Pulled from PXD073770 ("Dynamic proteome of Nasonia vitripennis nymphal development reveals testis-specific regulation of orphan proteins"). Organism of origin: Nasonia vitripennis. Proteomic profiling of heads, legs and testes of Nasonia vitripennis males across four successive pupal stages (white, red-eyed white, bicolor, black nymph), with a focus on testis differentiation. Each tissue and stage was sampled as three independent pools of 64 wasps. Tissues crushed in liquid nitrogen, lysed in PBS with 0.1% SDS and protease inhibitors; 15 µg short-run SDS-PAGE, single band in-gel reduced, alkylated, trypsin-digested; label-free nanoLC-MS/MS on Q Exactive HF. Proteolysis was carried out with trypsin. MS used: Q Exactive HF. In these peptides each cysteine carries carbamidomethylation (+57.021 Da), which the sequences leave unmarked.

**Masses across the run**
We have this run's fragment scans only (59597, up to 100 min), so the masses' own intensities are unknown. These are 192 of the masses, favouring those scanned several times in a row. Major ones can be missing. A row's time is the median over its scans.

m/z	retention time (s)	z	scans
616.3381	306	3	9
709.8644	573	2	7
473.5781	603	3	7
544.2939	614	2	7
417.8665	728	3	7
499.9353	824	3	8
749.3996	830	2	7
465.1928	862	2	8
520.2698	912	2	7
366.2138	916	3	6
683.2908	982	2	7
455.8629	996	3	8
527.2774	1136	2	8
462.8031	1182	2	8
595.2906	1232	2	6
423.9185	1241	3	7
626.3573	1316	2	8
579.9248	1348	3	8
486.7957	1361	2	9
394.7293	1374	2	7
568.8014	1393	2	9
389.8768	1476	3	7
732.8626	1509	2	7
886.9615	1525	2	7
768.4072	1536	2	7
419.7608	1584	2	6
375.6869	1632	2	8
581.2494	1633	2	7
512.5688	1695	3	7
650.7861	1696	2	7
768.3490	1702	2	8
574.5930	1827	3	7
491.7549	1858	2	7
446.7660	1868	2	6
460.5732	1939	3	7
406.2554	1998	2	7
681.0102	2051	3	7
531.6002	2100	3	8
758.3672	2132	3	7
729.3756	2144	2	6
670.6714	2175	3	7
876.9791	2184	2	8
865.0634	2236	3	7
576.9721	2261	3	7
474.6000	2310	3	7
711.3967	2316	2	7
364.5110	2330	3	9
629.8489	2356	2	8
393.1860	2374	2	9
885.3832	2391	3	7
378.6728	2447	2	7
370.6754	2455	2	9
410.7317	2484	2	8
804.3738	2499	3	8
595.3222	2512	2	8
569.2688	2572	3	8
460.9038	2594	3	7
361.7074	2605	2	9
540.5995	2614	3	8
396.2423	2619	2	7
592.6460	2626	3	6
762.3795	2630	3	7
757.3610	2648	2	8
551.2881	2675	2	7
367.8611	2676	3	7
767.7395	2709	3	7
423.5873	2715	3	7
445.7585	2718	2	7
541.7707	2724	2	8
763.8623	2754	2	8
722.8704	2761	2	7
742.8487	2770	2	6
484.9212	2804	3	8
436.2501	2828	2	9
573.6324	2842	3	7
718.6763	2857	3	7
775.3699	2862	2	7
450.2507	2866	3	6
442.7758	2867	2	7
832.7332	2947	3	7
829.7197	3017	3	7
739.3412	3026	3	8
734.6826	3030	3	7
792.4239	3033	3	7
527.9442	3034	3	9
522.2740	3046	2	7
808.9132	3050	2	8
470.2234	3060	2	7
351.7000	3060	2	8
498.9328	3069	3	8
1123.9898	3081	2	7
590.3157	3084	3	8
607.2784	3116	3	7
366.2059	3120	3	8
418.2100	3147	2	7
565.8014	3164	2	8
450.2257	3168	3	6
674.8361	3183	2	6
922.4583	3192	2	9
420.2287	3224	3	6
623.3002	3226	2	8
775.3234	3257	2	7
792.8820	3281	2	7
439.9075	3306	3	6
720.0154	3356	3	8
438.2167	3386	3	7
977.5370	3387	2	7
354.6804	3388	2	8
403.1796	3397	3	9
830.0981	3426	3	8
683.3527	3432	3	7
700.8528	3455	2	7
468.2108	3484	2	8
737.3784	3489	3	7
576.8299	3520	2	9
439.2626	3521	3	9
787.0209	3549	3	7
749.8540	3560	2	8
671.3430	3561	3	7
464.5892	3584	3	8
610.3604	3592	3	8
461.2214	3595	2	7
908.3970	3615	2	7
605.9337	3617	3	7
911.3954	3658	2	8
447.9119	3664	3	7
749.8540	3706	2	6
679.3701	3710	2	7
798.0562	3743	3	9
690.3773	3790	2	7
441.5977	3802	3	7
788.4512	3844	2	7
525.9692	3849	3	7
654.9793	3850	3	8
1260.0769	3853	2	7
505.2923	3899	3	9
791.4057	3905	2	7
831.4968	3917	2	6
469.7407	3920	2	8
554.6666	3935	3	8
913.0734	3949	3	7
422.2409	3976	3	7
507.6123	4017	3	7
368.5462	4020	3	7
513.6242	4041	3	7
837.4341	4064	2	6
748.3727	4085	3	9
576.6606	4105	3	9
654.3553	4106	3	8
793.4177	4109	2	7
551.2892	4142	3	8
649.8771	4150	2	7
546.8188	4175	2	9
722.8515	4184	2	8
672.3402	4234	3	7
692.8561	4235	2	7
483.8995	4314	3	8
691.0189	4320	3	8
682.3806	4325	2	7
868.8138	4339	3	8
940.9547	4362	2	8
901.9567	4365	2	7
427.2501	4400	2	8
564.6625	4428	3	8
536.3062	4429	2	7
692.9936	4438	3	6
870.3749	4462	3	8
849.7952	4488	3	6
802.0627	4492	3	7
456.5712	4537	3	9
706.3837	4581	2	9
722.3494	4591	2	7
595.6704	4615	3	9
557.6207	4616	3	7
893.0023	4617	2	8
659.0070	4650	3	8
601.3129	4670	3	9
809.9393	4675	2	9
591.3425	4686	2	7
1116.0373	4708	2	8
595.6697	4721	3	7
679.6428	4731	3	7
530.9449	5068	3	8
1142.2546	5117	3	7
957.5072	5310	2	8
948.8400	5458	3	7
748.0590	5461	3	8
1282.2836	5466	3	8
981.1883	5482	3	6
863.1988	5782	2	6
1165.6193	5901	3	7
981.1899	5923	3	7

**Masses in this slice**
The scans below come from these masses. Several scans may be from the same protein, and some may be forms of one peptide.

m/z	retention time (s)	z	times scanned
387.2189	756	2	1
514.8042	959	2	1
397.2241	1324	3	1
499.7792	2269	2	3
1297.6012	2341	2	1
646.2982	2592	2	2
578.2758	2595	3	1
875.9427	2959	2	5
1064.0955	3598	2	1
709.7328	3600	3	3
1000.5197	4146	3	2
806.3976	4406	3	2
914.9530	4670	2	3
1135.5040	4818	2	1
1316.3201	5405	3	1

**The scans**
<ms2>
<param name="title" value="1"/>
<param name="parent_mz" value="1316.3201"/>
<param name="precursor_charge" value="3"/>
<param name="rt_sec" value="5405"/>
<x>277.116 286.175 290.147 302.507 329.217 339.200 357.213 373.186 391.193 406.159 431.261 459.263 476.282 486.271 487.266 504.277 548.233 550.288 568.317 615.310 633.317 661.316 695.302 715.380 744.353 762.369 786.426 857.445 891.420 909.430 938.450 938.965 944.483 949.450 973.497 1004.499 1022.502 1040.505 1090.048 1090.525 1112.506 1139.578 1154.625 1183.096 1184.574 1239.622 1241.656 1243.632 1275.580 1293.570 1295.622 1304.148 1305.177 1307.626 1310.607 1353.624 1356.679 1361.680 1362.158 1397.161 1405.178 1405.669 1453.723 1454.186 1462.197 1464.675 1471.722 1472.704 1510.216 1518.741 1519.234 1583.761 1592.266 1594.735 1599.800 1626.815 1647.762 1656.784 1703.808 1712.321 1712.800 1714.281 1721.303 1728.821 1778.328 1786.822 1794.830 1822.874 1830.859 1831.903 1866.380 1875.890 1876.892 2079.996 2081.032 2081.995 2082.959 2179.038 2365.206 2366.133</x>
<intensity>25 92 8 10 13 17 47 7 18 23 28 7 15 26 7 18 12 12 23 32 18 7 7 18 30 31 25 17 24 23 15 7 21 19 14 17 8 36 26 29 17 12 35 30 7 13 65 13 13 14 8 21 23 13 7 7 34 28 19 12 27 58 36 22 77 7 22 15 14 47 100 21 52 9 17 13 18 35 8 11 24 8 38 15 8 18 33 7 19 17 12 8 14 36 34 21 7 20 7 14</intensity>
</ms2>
Match: TLAAFEEFLNSDEISVVGFFEKDDSPLSAAFHNVAK isolated at M+2 (confident, 99%)
What each peak is: y4 (431.26); y5 (568.32); y6 (715.38); y7 (786.43); y8 (857.45); y9 (944.48); y11 (1154.63); y12 (1241.66); y13 (1356.68); y14 (1471.72); y15 (1599.80); y16 (1728.82); y17 (1875.89); y17^2+ (938.45); y19 (2080.00); y19^2+ (1040.51); y20 (2179.04); y20^2+ (1090.05); y21^2+ (1139.58); y22 (2365.21); y22^2+ (1183.10); y23^2+ (1239.62); y24^2+ (1304.15); y25^2+ (1361.68); y26^2+ (1405.18); y27^2+ (1462.20); y28^2+ (1518.74); y29^2+ (1592.27); y30^2+ (1656.78); y31^2+ (1721.30); y32^2+ (1794.83); b3 (286.18); b4 (357.21); b5 (504.28); b6 (633.32); b7 (762.37); b8 (909.43); b9 (1022.50); y14-18 (1453.72); y24-17^2+ (1295.62); y28-17^2+ (1510.22); y29-17^2+ (1583.76); y30-18^2+ (1647.76); y31-18^2+ (1712.32); y31-17^2+ (1712.80); b4-18 (339.20); b5-18 (486.27); b6-18 (615.31); b7-18 (744.35); b8-18 (891.42); b9-18 (1004.50); a4 (329.22); a5 (476.28); int. FE (277.12); int. AAF (290.15); int. FEE (406.16); y26^2+ 13C (1405.67); y28^2+ 13C (1519.23); y17 13C (1876.89)

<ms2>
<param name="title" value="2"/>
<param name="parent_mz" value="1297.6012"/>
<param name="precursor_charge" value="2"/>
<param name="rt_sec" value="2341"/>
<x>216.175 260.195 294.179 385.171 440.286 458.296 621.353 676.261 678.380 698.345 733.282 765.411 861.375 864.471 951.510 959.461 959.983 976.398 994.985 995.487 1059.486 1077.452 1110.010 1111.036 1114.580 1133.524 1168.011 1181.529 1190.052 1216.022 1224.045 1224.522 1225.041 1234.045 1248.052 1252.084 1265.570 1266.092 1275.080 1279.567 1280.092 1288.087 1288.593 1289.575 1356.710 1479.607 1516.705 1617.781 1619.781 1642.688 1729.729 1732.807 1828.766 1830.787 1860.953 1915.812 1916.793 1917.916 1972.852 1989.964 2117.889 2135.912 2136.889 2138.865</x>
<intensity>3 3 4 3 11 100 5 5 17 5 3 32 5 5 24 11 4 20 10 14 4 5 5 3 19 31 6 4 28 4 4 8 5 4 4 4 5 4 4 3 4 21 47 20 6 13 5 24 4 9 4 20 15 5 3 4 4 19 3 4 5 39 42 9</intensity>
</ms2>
Match: VDCTEAGKDTCNKYSVSGYPTLK isolated at M+1 (confident, 99%)
What each peak is: y2 (260.20); y4 (458.30); y5 (621.35); y6 (678.38); y7 (765.41); y8 (864.47); y9 (951.51); y10 (1114.58); y12 (1356.71); y14 (1617.78); y15 (1732.81); y16 (1860.95); y17 (1917.92); y17^2+ (959.46); y18^2+ (994.99); y21^2+ (1190.05); b6 (676.26); b7 (733.28); b8 (861.38); b9 (976.40); b10 (1077.45); b13 (1479.61); b14 (1642.69); b15 (1729.73); b16 (1828.77); b17 (1915.81); b18 (1972.85); b19 (2135.91); b22^2+ (1224.05); y4-18 (440.29); y21-17^2+ (1181.53); b19-18 (2117.89); precursor-18^2+ (1288.09); precursor-17^2+ (1288.59); y18^2+ 13C (995.49)

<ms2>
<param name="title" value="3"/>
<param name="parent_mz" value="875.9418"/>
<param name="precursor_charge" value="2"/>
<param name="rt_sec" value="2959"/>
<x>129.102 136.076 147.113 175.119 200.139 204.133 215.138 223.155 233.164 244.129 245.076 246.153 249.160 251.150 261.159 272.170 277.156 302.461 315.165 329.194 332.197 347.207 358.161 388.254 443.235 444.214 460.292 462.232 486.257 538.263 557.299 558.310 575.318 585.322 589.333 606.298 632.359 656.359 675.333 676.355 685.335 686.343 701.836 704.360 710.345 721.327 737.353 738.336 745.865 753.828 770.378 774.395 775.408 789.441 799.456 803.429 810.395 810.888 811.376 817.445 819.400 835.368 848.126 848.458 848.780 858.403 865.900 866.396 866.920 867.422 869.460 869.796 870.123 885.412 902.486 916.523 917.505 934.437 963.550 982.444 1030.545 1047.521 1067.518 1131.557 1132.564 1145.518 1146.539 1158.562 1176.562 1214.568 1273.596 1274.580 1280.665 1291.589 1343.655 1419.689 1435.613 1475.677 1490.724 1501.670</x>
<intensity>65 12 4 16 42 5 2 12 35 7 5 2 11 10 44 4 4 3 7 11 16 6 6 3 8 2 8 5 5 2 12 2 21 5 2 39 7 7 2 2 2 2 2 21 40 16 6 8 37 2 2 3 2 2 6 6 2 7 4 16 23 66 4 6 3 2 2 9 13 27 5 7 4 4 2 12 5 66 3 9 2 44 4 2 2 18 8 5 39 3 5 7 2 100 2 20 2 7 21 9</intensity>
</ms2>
Match: IFAKDELVNDYNGPR (confident, 99%)
What each peak is: y1 (175.12); y2 (272.17); y3 (329.19); y4 (443.24); y5 (606.30); y6 (721.33); y7 (835.37); y8 (934.44); y9 (1047.52); y10 (1176.56); y11 (1291.59); y12 (1419.69); y12^2+ (710.35); y13 (1490.72); y13^2+ (745.87); y14^2+ (819.40); b2 (261.16); b3 (332.20); b4 (460.29); b5 (575.32); b6 (704.36); b7 (817.45); y10-18 (1158.56); y12-17^2+ (701.84); y13-17^2+ (737.35); y14-18^2+ (810.40); y14-17^2+ (810.89); b6-18 (686.34); a2 (233.16); precursor-17^2+ (867.42); int. AK (200.14); int. KD (244.13); int. DE (245.08); int. AKD (315.17); int. FAK (347.21); int. DEL (358.16); int. FAKD (462.23); int. KDEL (486.26); immonium Y (136.08)
Likely interfering peptide: HIDTAFSYDNEAAIGK (2+, m/z 876.41): y1 (147.11); y2 (204.13); b2 (251.15); y4 (388.25); b5 (538.26); b6 (685.34); y11 (1214.57); b13 (1435.61); y14 (1501.67)

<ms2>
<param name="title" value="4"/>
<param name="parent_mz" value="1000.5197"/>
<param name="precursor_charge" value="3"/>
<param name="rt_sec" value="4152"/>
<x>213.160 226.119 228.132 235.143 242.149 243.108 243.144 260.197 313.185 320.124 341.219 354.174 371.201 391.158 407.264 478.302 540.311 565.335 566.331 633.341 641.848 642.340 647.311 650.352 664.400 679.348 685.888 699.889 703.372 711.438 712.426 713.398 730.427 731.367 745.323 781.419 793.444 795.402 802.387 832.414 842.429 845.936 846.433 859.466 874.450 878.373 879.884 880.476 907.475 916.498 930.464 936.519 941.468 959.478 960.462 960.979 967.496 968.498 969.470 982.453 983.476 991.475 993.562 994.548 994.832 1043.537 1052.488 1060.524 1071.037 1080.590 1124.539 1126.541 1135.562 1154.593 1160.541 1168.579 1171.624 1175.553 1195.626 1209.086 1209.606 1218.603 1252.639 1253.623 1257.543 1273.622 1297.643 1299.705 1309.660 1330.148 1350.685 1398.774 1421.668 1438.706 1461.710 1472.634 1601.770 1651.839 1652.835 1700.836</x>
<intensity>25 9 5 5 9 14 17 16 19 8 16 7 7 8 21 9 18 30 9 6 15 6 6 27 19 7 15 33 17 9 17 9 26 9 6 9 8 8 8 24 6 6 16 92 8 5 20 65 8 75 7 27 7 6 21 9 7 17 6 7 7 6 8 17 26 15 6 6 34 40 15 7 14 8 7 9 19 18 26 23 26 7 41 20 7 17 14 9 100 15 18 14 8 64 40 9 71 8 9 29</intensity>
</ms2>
Match: VLQNKFEPSKQVYEGGDSISEVSAFIK (confident, 99%)
What each peak is: y2 (260.20); y3 (407.26); y4 (478.30); y5 (565.34); y6 (664.40); y7 (793.44); y8 (880.48); y9 (993.56); y10 (1080.59); y11 (1195.63); y12 (1252.64); y13 (1309.66); y14 (1438.71); y15 (1601.77); y16 (1700.84); y20^2+ (1071.04); y21^2+ (1135.56); y22^2+ (1209.09); y24^2+ (1330.15); y26^3+ (967.50); b2 (213.16); b3 (341.22); b6 (730.43); b7 (859.47); b9 (1043.54); b11 (1299.71); b11^2+ (650.35); b12 (1398.77); b12^2+ (699.89); b13^2+ (781.42); b14^2+ (845.94); b15^2+ (874.45); b17^2+ (960.46); b19^2+ (1060.52); b21^2+ (1168.58); y14-17 (1421.67); y21-18^2+ (1126.54); b5-17 (566.33); b6-17 (713.40); b7-17 (842.43); b11-17^2+ (641.85); b22-17^2+ (1209.61); precursor-17^3+ (994.83); int. QV (228.13); int. LQ (242.15); int. QN (243.11); int. NK (243.14); int. PSK (313.19); int. QNK (371.20); int. PSKQV (540.31); int. PSKQVY (703.37)

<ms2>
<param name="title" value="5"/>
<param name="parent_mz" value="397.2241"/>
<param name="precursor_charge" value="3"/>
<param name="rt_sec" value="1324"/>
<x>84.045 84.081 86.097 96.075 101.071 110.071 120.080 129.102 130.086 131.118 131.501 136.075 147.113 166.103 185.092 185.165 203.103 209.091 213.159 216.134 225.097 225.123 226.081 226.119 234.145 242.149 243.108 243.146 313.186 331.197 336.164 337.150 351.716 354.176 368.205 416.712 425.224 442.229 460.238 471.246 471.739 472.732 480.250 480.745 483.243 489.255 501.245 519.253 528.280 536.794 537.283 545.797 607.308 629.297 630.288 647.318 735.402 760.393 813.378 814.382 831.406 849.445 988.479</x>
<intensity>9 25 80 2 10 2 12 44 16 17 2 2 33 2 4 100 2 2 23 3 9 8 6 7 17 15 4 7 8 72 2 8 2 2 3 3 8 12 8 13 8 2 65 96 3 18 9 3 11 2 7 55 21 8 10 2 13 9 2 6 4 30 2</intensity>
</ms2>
Match: VLQNKFEPSK (confident, 99%)
What each peak is: y1 (147.11); y2 (234.15); y3 (331.20); y3^2+ (166.10); y4 (460.24); y5 (607.31); y6 (735.40); y6^2+ (368.21); y7 (849.45); y7^2+ (425.22); y8^2+ (489.26); y9^2+ (545.80); b2 (213.16); y1-18 (129.10); y1-17 (130.09); y2-18 (216.13); y3-18 (313.19); y4-18 (442.23); y7-17^2+ (416.71); y8-18^2+ (480.25); y8-17^2+ (480.75); y9-18^2+ (536.79); y9-17^2+ (537.28); a2 (185.17); int. PS (185.09); int. LQ (242.15); int. QN (243.11); int. NK (243.15); int. NKFE (519.25); immonium E-18 (84.05); immonium K-17 (84.08); immonium L/I (86.10); immonium Q (101.07); immonium F (120.08)

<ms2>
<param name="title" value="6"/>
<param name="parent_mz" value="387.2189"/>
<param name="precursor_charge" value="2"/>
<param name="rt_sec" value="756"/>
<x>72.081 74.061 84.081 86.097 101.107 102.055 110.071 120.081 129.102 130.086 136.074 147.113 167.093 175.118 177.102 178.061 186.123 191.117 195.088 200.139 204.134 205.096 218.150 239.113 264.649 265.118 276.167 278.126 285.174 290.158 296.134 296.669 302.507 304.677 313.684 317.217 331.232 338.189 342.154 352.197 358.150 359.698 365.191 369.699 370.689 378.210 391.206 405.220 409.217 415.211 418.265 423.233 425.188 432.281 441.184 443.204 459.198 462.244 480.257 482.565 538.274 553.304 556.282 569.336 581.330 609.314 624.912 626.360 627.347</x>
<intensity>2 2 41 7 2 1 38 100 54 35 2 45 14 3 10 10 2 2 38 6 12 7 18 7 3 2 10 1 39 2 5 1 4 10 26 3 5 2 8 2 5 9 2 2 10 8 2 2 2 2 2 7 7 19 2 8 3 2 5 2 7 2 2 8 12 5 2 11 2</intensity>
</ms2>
Match: FGHTIAK (confident, 99%)
What each peak is: y1 (147.11); y2 (218.15); y3 (331.23); y4 (432.28); y5 (569.34); y5^2+ (285.17); y6 (626.36); y6^2+ (313.68); b2 (205.10); b3 (342.15); b4 (443.20); b5 (556.28); y1-18 (129.10); y1-17 (130.09); y2-18 (200.14); y5-18^2+ (276.17); y6-18^2+ (304.68); b4-18 (425.19); b5-18 (538.27); b6-18 (609.31); a2 (177.10); a4 (415.21); precursor-18^2+ (378.21); int. HT (239.11); int. GHT-18 (278.13); int. GHT (296.13); int. HTI (352.20); int. GHTI (409.22); int. HTIA (423.23); immonium T (74.06); immonium K-17 (84.08); immonium L/I (86.10); immonium K (101.11); immonium H (110.07); immonium F (120.08)
Likely interfering peptide: GHYTIGK (2+, m/z 388.21): b2 (195.09); y2 (204.13); y3 (317.22); b3 (358.15); y4 (418.27); b4 (459.20); y5 (581.33)

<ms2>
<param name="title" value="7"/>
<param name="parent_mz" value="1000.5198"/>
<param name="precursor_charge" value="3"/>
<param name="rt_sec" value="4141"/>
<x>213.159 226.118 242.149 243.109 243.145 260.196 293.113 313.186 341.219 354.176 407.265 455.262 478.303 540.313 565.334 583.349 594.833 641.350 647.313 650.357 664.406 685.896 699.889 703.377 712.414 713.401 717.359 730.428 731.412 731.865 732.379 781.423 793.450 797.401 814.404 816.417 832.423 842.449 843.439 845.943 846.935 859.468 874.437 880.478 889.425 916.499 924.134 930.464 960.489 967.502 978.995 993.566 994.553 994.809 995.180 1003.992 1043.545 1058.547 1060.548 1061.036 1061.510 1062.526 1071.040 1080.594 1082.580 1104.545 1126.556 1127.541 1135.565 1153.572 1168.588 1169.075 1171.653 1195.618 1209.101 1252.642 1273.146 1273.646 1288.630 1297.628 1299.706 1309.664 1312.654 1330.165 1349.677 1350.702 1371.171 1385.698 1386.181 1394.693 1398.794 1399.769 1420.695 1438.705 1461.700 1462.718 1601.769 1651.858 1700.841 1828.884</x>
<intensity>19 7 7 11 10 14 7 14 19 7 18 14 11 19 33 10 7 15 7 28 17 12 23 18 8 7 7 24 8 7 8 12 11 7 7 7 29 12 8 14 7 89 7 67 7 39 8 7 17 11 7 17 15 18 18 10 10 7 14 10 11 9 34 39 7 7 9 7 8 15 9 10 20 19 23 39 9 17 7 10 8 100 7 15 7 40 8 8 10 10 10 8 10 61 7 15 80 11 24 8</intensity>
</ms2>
Same precursor as scan 4 and at about the same time. Shared peaks include that scan's y13, y14, y15, y16, y20^2+, y21^2+, y22^2+ and y24^2+.
Match: VLQNKFEPSKQVYEGGDSISEVSAFIK (confident, 99%)
What each peak is: y2 (260.20); y3 (407.27); y4 (478.30); y5 (565.33); y6 (664.41); y7 (793.45); y8 (880.48); y9 (993.57); y10 (1080.59); y11 (1195.62); y12 (1252.64); y13 (1309.66); y14 (1438.71); y15 (1601.77); y16 (1700.84); y17 (1828.88); y18^2+ (979.00); y20^2+ (1071.04); y21^2+ (1135.57); y22^2+ (1209.10); y23^2+ (1273.15); y24^2+ (1330.17); b2 (213.16); b3 (341.22); b4 (455.26); b5 (583.35); b6 (730.43); b7 (859.47); b9 (1043.55); b10 (1171.65); b11 (1299.71); b11^2+ (650.36); b12^2+ (699.89); b13^2+ (781.42); b14^2+ (845.94); b17^2+ (960.49); b18^2+ (1003.99); b19^2+ (1060.55); b21^2+ (1168.59); y14-18 (1420.70); y20-17^2+ (1062.53); y21-18^2+ (1126.56); y25-17^2+ (1385.70); b6-18 (712.41); b6-17 (713.40); b7-17 (842.45); b11-18^2+ (641.35); b24-17^2+ (1288.63); int. LQ (242.15); int. QN (243.11); int. NK (243.15); int. YE (293.11); int. PSK (313.19); int. PSKQV (540.31); int. PSKQVY (703.38); y23^2+ 13C (1273.65)

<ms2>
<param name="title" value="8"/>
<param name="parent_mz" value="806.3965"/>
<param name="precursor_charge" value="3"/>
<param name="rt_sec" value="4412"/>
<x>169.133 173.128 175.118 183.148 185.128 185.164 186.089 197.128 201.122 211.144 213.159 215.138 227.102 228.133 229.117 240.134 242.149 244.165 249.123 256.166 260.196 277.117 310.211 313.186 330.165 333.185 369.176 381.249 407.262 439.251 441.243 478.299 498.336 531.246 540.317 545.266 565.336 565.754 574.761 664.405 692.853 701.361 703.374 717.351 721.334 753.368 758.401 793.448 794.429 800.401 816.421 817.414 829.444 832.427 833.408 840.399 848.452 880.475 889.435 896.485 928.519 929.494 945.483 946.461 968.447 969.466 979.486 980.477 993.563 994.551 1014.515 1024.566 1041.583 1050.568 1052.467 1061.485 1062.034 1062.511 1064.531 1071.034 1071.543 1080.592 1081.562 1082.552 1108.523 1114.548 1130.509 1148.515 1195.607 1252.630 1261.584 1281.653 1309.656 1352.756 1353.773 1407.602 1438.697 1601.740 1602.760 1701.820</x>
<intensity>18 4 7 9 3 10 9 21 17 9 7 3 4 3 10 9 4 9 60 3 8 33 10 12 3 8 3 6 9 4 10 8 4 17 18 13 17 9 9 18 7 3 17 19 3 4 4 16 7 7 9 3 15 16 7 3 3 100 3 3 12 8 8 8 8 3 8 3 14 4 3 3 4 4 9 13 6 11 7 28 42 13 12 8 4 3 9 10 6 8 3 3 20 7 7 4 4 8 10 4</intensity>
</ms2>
Relative to scan 4, the neutral mass is about 582.37 Da lighter. Shared peaks include that scan's y9, y10, y11, y12, y13, y14, y15 and y20^2+. Moved by the same mass: scan 4's b11 to 717.35 (b6 here), b12 to 816.42 (b7 here).
Match: FEPSKQVYEGGDSISEVSAFIK (fairly confident, 90%)
What each peak is: y2 (260.20); y3 (407.26); y4 (478.30); y5 (565.34); y6 (664.41); y7 (793.45); y8 (880.48); y9 (993.56); y10 (1080.59); y11 (1195.61); y12 (1252.63); y13 (1309.66); y14 (1438.70); y15 (1601.74); y20^2+ (1071.03); b2 (277.12); b6 (717.35); b7 (816.42); b8 (979.49); b9 (1108.52); y20-18^2+ (1062.03); y20-17^2+ (1062.51); b10-17 (1148.52); b10-17^2+ (574.76); b13-17 (1407.60); a2 (249.12); precursor-18^3+ (800.40); int. SI-28 (173.13); int. SI (201.12); int. EP (227.10); int. QV (228.13); int. EV (229.12); int. PSK (313.19); int. ISE (330.17); int. PSKQ (441.24); int. PSKQVY (703.37); y20^2+ 13C (1071.54)

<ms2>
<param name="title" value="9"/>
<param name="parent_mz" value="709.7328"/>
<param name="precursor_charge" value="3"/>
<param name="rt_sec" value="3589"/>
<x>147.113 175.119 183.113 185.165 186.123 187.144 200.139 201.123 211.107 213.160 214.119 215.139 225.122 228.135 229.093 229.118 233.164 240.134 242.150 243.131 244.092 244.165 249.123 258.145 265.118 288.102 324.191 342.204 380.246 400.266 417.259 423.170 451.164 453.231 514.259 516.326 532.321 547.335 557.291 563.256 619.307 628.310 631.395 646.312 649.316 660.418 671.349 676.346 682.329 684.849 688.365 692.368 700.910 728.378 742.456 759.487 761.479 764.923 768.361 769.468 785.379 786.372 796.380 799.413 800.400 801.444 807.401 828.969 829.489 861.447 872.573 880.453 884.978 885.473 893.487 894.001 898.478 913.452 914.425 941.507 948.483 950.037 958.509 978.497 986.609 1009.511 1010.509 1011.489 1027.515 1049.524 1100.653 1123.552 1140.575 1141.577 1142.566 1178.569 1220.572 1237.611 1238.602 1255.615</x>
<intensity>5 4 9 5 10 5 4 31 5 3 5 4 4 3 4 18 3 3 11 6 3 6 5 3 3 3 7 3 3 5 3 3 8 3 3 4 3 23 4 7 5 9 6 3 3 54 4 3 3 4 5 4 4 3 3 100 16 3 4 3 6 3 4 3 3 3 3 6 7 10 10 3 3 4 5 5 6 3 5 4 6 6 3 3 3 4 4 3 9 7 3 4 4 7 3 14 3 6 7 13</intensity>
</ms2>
Match: EVLEKEGLENNIVIFRPK (confident, 99%)
What each peak is: y1 (147.11); y2 (244.17); y3 (400.27); y4 (547.34); y5 (660.42); y6 (759.49); y6^2+ (380.25); y7 (872.57); y8 (986.61); y9 (1100.65); y13^2+ (764.92); y14^2+ (828.97); y15^2+ (893.49); y16^2+ (950.04); b2 (229.12); b3 (342.20); b6 (728.38); b8 (898.48); b9 (1027.52); b10 (1141.58); b11 (1255.62); b11^2+ (628.31); b12^2+ (684.85); y6-17 (742.46); y15-17^2+ (884.98); y16-17^2+ (941.51); b2-18 (211.11); b3-18 (324.19); b4-18 (453.23); b9-18 (1009.51); b9-17 (1010.51); b10-18 (1123.55); b11-18 (1237.61); b11-17 (1238.60); b11-18^2+ (619.31); b12-17^2+ (676.35); a2 (201.12); int. VL-28 (185.17); int. NI-28 (200.14); int. VL (213.16); int. LE-28 (215.14); int. LE-18 (225.12); int. NI (228.14); int. NN (229.09); int. EK-18 (240.13); int. LE (243.13); int. EN (244.09); int. EK (258.15); int. IFR (417.26); int. VIFR (516.33); y15-17^2+ 13C (885.47)

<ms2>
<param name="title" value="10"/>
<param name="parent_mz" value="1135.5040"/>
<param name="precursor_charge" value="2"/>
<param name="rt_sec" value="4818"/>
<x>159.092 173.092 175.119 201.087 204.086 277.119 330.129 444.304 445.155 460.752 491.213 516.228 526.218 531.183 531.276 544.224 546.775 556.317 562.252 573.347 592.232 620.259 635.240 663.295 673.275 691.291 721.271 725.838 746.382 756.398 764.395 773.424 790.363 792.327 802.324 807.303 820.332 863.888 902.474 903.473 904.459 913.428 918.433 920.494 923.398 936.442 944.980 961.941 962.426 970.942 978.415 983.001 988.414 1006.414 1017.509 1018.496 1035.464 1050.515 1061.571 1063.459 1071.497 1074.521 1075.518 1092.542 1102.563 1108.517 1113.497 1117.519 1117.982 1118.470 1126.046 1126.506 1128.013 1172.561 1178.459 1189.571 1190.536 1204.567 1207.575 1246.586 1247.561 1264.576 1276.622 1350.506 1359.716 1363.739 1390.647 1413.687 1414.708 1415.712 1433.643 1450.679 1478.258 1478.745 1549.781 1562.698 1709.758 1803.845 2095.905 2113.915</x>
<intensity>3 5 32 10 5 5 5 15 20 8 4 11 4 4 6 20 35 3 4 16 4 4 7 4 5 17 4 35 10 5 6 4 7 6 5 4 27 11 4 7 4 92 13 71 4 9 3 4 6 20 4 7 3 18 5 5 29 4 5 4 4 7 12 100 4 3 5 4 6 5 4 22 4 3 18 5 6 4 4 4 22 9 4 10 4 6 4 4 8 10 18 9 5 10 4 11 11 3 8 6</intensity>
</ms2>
Match: AEEDVFEWGDGDFAEELRR (confident, 99%)
What each peak is: y1 (175.12); y3 (444.30); y4 (573.35); y6 (773.42); y7 (920.49); y9 (1092.54); y9^2+ (546.78); y10 (1207.58); y11 (1264.58); y12 (1450.68); y12^2+ (725.84); y13^2+ (790.36); y14^2+ (863.89); y15^2+ (913.43); y16^2+ (970.94); y17^2+ (1035.46); b2 (201.09); b3 (330.13); b4 (445.16); b5 (544.22); b6 (691.29); b7 (820.33); b8 (1006.41); b10 (1178.46); b12 (1350.51); b18 (2095.91); y4-17 (556.32); y6-17 (756.40); y7-18 (902.47); y7-17 (903.47); y8-18 (1017.51); y8-17 (1018.50); y9-18 (1074.52); y9-17 (1075.52); y10-18 (1189.57); y10-17 (1190.54); y11-18 (1246.59); y11-17 (1247.56); y12-17 (1433.64); y13-17 (1562.70); y14-17 (1709.76); y16-18^2+ (961.94); y16-17^2+ (962.43); b5-18 (526.22); b6-18 (673.28); b7-18 (802.32); b8-18 (988.41); a2 (173.09); a5 (516.23); a6 (663.30); a8 (978.42); precursor-18^2+ (1126.51); int. FE (277.12); int. EDVF (491.21); immonium W (159.09)

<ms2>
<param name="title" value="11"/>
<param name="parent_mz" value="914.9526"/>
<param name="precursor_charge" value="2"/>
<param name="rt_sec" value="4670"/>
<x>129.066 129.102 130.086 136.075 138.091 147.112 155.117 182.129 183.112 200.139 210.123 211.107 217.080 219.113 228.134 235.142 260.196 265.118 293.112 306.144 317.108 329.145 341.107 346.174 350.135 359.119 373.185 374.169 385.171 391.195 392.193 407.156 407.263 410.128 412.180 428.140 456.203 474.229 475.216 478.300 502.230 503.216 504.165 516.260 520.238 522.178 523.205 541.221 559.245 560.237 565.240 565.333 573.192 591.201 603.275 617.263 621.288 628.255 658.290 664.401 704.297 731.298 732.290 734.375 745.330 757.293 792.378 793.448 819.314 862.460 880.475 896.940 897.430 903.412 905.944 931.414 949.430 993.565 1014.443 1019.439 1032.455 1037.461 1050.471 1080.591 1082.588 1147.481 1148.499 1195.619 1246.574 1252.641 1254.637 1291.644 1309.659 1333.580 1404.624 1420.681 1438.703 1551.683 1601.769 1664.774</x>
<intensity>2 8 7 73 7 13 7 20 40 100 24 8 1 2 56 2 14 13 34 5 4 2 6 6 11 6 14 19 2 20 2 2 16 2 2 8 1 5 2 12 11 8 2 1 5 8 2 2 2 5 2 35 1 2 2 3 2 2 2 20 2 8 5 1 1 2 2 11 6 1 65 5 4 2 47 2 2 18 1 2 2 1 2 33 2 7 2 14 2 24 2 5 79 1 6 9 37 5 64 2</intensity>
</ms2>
Relative to scan 8, this peptide measures about 588.28 Da lighter. Recurring here: scan 8's y8, y9, y10, y11, y12, y13, y14 and y15. Shifted by that mass: scan 8's b9 to 520.24 (b4 here).
Match: QVYEGGDSISEVSAFIK (confident, 99%)
What each peak is: y1 (147.11); y2 (260.20); y3 (407.26); y4 (478.30); y5 (565.33); y6 (664.40); y7 (793.45); y8 (880.48); y9 (993.57); y10 (1080.59); y11 (1195.62); y12 (1252.64); y13 (1309.66); y14 (1438.70); y15 (1601.77); b2 (228.13); b3 (391.20); b4 (520.24); b9 (949.43); y1-18 (129.10); y1-17 (130.09); y8-18 (862.46); y13-18 (1291.64); y14-18 (1420.68); y15-18^2+ (792.38); b2-18 (210.12); b2-17 (211.11); b3-18 (373.19); b3-17 (374.17); b4-18 (502.23); b4-17 (503.22); b5-18 (559.25); b5-17 (560.24); b7-18 (731.30); b8-17 (819.31); b9-18 (931.41); b11-18 (1147.48); b13-18 (1333.58); b14-18 (1404.62); b15-18 (1551.68); b16-18 (1664.77); a2 (200.14); precursor-18^2+ (905.94); int. SE (217.08); int. AF (219.11); int. YE-28 (265.12); int. YE (293.11); int. SAF (306.14); int. GGDS (317.11); int. YEG (350.14); int. EGGD (359.12); int. YEGG (407.16); immonium Y (136.08)

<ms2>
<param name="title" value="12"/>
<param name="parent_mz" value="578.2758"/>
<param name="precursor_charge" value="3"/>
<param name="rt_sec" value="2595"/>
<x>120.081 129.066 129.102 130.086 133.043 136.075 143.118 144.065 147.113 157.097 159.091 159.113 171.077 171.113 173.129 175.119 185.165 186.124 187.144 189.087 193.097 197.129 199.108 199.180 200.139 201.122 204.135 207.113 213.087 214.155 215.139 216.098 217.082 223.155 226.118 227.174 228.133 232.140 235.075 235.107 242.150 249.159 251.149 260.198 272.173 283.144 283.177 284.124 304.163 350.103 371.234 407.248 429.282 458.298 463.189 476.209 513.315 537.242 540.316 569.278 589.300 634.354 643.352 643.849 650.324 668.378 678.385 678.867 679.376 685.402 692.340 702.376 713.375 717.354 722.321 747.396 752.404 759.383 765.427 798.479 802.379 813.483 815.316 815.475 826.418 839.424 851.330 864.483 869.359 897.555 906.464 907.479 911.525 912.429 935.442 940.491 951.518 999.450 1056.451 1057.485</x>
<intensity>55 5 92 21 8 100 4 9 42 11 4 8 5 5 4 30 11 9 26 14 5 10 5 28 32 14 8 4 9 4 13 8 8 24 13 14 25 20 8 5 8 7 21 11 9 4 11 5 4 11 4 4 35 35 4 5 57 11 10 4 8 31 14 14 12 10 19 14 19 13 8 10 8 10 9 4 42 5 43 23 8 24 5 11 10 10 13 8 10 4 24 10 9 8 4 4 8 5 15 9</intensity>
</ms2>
Match: DTCNKYSVSGYPTLK (fairly confident, 90%)
What each peak is: y1 (147.11); y2 (260.20); y4 (458.30); y6 (678.39); y7 (765.43); y8 (864.48); y9 (951.52); y12^2+ (678.87); b2 (217.08); b7 (869.36); y1-18 (129.10); y1-17 (130.09); y7-18 (747.40); b7-18 (851.33); a2 (189.09); immonium C(cam) (133.04); immonium Y (136.08)

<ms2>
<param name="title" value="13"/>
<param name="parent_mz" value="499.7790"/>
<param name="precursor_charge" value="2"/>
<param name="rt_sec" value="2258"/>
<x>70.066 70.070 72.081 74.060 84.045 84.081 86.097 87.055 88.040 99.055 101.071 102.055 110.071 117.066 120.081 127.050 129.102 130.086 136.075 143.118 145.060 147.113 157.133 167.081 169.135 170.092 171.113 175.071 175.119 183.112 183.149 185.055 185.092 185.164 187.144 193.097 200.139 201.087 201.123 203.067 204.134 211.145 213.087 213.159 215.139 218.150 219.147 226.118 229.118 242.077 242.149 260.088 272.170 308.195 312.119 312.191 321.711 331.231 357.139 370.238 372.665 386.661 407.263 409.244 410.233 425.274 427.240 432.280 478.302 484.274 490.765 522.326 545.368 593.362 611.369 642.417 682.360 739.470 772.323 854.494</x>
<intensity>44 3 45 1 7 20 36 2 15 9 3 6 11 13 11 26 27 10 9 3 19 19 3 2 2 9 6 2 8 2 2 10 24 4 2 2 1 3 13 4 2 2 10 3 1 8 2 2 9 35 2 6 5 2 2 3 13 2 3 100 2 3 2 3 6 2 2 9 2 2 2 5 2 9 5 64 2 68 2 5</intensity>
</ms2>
Match: GSDPPITLAK (confident, 99%)
What each peak is: y1 (147.11); y2 (218.15); y3 (331.23); y4 (432.28); y5 (545.37); y6 (642.42); y6^2+ (321.71); y7 (739.47); y7^2+ (370.24); y8 (854.49); b2 (145.06); b3 (260.09); b4 (357.14); y1-18 (129.10); y1-17 (130.09); y2-18 (200.14); y2-17 (201.12); b2-18 (127.05); b3-18 (242.08); a2 (117.07); int. SD-28 (175.07); int. PI-28 (183.15); int. SD-18 (185.06); int. DP-28 (185.09); int. IT-28 (187.14); int. SD (203.07); int. PI (211.15); int. DP (213.09); int. IT (215.14); int. PPI (308.20); int. PIT (312.19); int. PPIT (409.24); int. PITL (425.27); int. PPITL (522.33); int. PPITLA (593.36); immonium P (70.07); immonium T (74.06); immonium K-17 (84.08); immonium L/I (86.10); immonium D (88.04)

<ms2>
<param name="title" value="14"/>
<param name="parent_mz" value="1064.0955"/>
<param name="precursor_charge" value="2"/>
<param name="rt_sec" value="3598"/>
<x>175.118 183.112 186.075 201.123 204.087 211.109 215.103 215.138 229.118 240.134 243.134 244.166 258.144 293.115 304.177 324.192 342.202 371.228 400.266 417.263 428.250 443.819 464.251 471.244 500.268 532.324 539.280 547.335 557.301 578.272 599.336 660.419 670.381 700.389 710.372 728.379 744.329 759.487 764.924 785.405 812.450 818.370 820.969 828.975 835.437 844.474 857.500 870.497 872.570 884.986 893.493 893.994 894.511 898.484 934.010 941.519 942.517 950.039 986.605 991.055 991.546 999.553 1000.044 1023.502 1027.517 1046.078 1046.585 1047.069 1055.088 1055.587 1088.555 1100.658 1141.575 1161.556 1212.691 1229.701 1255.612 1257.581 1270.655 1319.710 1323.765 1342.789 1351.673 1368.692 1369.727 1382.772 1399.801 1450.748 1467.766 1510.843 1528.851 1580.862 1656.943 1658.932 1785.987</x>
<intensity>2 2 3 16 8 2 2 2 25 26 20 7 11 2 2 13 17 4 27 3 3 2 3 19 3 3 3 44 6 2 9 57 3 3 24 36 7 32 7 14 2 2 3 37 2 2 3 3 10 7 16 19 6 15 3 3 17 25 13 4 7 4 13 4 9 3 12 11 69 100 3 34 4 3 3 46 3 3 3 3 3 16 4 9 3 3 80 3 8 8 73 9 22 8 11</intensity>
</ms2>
Same neutral mass as scan 9, at another charge and at about the same time. The peaks in common include scan 9's y6, y7, y8, y9, y13^2+, y14^2+, y15^2+ and y16^2+.
Match: EVLEKEGLENNIVIFRPK (confident, 99%)
What each peak is: y2 (244.17); y3 (400.27); y4 (547.34); y5 (660.42); y6 (759.49); y7 (872.57); y8 (986.61); y9 (1100.66); y10 (1229.70); y11 (1342.79); y12 (1399.80); y13 (1528.85); y13^2+ (764.92); y14 (1656.94); y14^2+ (828.98); y15 (1785.99); y15^2+ (893.49); y16^2+ (950.04); b2 (229.12); b3 (342.20); b4 (471.24); b5 (599.34); b6 (728.38); b7 (785.41); b8 (898.48); b9 (1027.52); b10 (1141.58); b11 (1255.61); b12 (1368.69); b13 (1467.77); b14 (1580.86); b16^2+ (942.52); y12-17 (1382.77); y13-18 (1510.84); y15-17^2+ (884.99); y16-17^2+ (941.52); b2-18 (211.11); b3-18 (324.19); b6-18 (710.37); b12-17 (1351.67); b13-17 (1450.75); b16-17^2+ (934.01); a2 (201.12); a6 (700.39); a8 (870.50); precursor-18^2+ (1055.09); precursor-17^2+ (1055.59); int. LE-28 (215.14); int. EK-18 (240.13); int. LE (243.13); int. EK (258.14); int. FR (304.18); int. LEK (371.23); int. IFR (417.26); int. KEGL (428.25); int. LEKE (500.27); y15^2+ 13C (893.99)

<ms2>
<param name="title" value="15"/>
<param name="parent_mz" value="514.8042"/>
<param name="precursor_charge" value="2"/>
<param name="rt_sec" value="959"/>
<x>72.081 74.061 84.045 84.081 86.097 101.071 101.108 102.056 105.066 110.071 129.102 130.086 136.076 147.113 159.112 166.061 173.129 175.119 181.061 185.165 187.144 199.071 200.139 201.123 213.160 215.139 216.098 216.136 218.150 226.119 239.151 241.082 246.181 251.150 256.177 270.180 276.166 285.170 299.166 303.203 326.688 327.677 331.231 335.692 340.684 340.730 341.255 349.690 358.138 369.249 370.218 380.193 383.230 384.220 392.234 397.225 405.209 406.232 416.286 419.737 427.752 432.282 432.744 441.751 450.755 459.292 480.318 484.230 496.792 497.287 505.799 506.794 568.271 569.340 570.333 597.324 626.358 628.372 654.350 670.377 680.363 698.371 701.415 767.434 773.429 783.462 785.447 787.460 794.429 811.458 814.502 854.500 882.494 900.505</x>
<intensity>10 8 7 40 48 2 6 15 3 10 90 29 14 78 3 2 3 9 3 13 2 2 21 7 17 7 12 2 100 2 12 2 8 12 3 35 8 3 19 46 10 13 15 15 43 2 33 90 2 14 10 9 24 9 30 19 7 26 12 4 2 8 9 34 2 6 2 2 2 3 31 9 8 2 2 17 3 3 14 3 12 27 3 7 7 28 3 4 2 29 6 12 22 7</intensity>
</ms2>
Against scan 6, this peptide measures about 255.17 Da heavier. Shared peaks include scan 6's y1, y2, y3, y4, y5 and y6. Shifted by that mass: that scan's b3 to 597.32 (b5 here), b4 to 698.37 (b6 here), b5 to 811.46 (b7 here).
Match: VRFGHTIAK (confident, 99%)
What each peak is: y1 (147.11); y2 (218.15); y3 (331.23); y4 (432.28); y5 (569.34); y6 (626.36); y7 (773.43); b2 (256.18); b5 (597.32); b5^2+ (299.17); b6 (698.37); b6^2+ (349.69); b7 (811.46); b7^2+ (406.23); b8 (882.49); b8^2+ (441.75); y1-18 (129.10); y1-17 (130.09); y2-18 (200.14); y2-17 (201.12); y5-18^2+ (276.17); b2-17 (239.15); b6-18 (680.36); b6-18^2+ (340.68); b7-17 (794.43); b7-18^2+ (397.23); b8-18^2+ (432.74); a6 (670.38); a7 (783.46); a8 (854.50); precursor-18^2+ (505.80); int. TI-28 (187.14); int. TI (215.14); immonium V (72.08); immonium T (74.06); immonium K-17 (84.08); immonium L/I (86.10); immonium K (101.11); immonium H (110.07)

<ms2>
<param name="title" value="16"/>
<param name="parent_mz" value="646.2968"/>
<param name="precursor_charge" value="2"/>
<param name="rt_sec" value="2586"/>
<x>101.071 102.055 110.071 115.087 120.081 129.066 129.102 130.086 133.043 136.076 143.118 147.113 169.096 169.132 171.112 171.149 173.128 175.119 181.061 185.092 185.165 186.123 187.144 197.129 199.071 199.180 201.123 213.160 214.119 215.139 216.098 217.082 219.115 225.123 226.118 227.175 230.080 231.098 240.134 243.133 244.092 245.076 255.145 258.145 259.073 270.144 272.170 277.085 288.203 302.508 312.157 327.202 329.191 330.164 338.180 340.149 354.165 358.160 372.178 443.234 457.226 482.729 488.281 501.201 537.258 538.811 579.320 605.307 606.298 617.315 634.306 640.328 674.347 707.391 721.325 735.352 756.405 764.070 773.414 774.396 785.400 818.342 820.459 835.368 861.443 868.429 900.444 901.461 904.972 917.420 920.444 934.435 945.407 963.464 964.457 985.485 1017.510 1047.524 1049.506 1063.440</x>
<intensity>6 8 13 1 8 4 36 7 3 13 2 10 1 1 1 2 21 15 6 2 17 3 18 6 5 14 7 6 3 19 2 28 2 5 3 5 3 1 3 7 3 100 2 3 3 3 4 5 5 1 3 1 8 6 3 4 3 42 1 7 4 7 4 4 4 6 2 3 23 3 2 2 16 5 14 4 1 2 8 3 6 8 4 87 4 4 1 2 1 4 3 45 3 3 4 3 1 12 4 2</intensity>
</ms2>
Against scan 3, this peptide measures about 459.29 Da lighter. Recurring here: that scan's y2, y3, y4, y5, y6, y7, y8 and y9. Moved by the same mass: that scan's b6 to 245.08 (b2 here), b7 to 358.16 (b3 here).
Match: DELVNDYNGPR (confident, 99%)
What each peak is: y1 (175.12); y2 (272.17); y3 (329.19); y4 (443.23); y5 (606.30); y6 (721.33); y7 (835.37); y8 (934.44); y9 (1047.52); b2 (245.08); b3 (358.16); b4 (457.23); y2-17 (255.15); y7-17 (818.34); b3-18 (340.15); a2 (217.08); a3 (330.16); int. LV-28 (185.17); int. VN-28 (186.12); int. LV (213.16); int. VN (214.12); int. EL-28 (215.14); int. EL-18 (225.12); int. EL (243.13); int. LVN (327.20); immonium E (102.06); immonium Y (136.08)

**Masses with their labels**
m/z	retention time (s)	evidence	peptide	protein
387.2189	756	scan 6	FGHTIAK	Protein disulfide-isomerase (A0A7M7G183)
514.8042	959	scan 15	VRFGHTIAK	Protein disulfide-isomerase (A0A7M7G183)
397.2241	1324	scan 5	VLQNKFEPSK	Protein disulfide-isomerase (A0A7M7G183)
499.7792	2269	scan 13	GSDPPITLAK	Protein disulfide-isomerase (A0A7M7G183)
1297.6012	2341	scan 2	VDCTEAGKDTCNKYSVSGYPTLK isolated at M+1	Protein disulfide-isomerase (A0A7M7G183)
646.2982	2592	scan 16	DELVNDYNGPR	Protein disulfide-isomerase (A0A7M7G183)
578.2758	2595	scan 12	DTCNKYSVSGYPTLK	Protein disulfide-isomerase (A0A7M7G183)
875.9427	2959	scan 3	IFAKDELVNDYNGPR	Protein disulfide-isomerase (A0A7M7G183)
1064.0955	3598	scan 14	EVLEKEGLENNIVIFRPK	Protein disulfide-isomerase (A0A7M7G183)
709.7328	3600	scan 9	EVLEKEGLENNIVIFRPK	Protein disulfide-isomerase (A0A7M7G183)
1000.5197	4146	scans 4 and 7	VLQNKFEPSKQVYEGGDSISEVSAFIK	Protein disulfide-isomerase (A0A7M7G183)
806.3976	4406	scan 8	FEPSKQVYEGGDSISEVSAFIK	Protein disulfide-isomerase (A0A7M7G183)
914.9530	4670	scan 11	QVYEGGDSISEVSAFIK	Protein disulfide-isomerase (A0A7M7G183)
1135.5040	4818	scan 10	AEEDVFEWGDGDFAEELRR	Protein disulfide-isomerase (A0A7M7G183)
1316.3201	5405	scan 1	TLAAFEEFLNSDEISVVGFFEKDDSPLSAAFHNVAK isolated at M+2	Protein disulfide-isomerase (A0A7M7G183)

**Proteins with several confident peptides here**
- Scans 1, 2, 3, 4, 5, 6, 7, 8, 9, 10, 11, 12, 13, 14, 15 and 16: 14 peptides of Protein disulfide-isomerase (A0A7M7G183). These scans cover residues 22-40, 72-119, 141-176 and 182-235 of its 498 residues.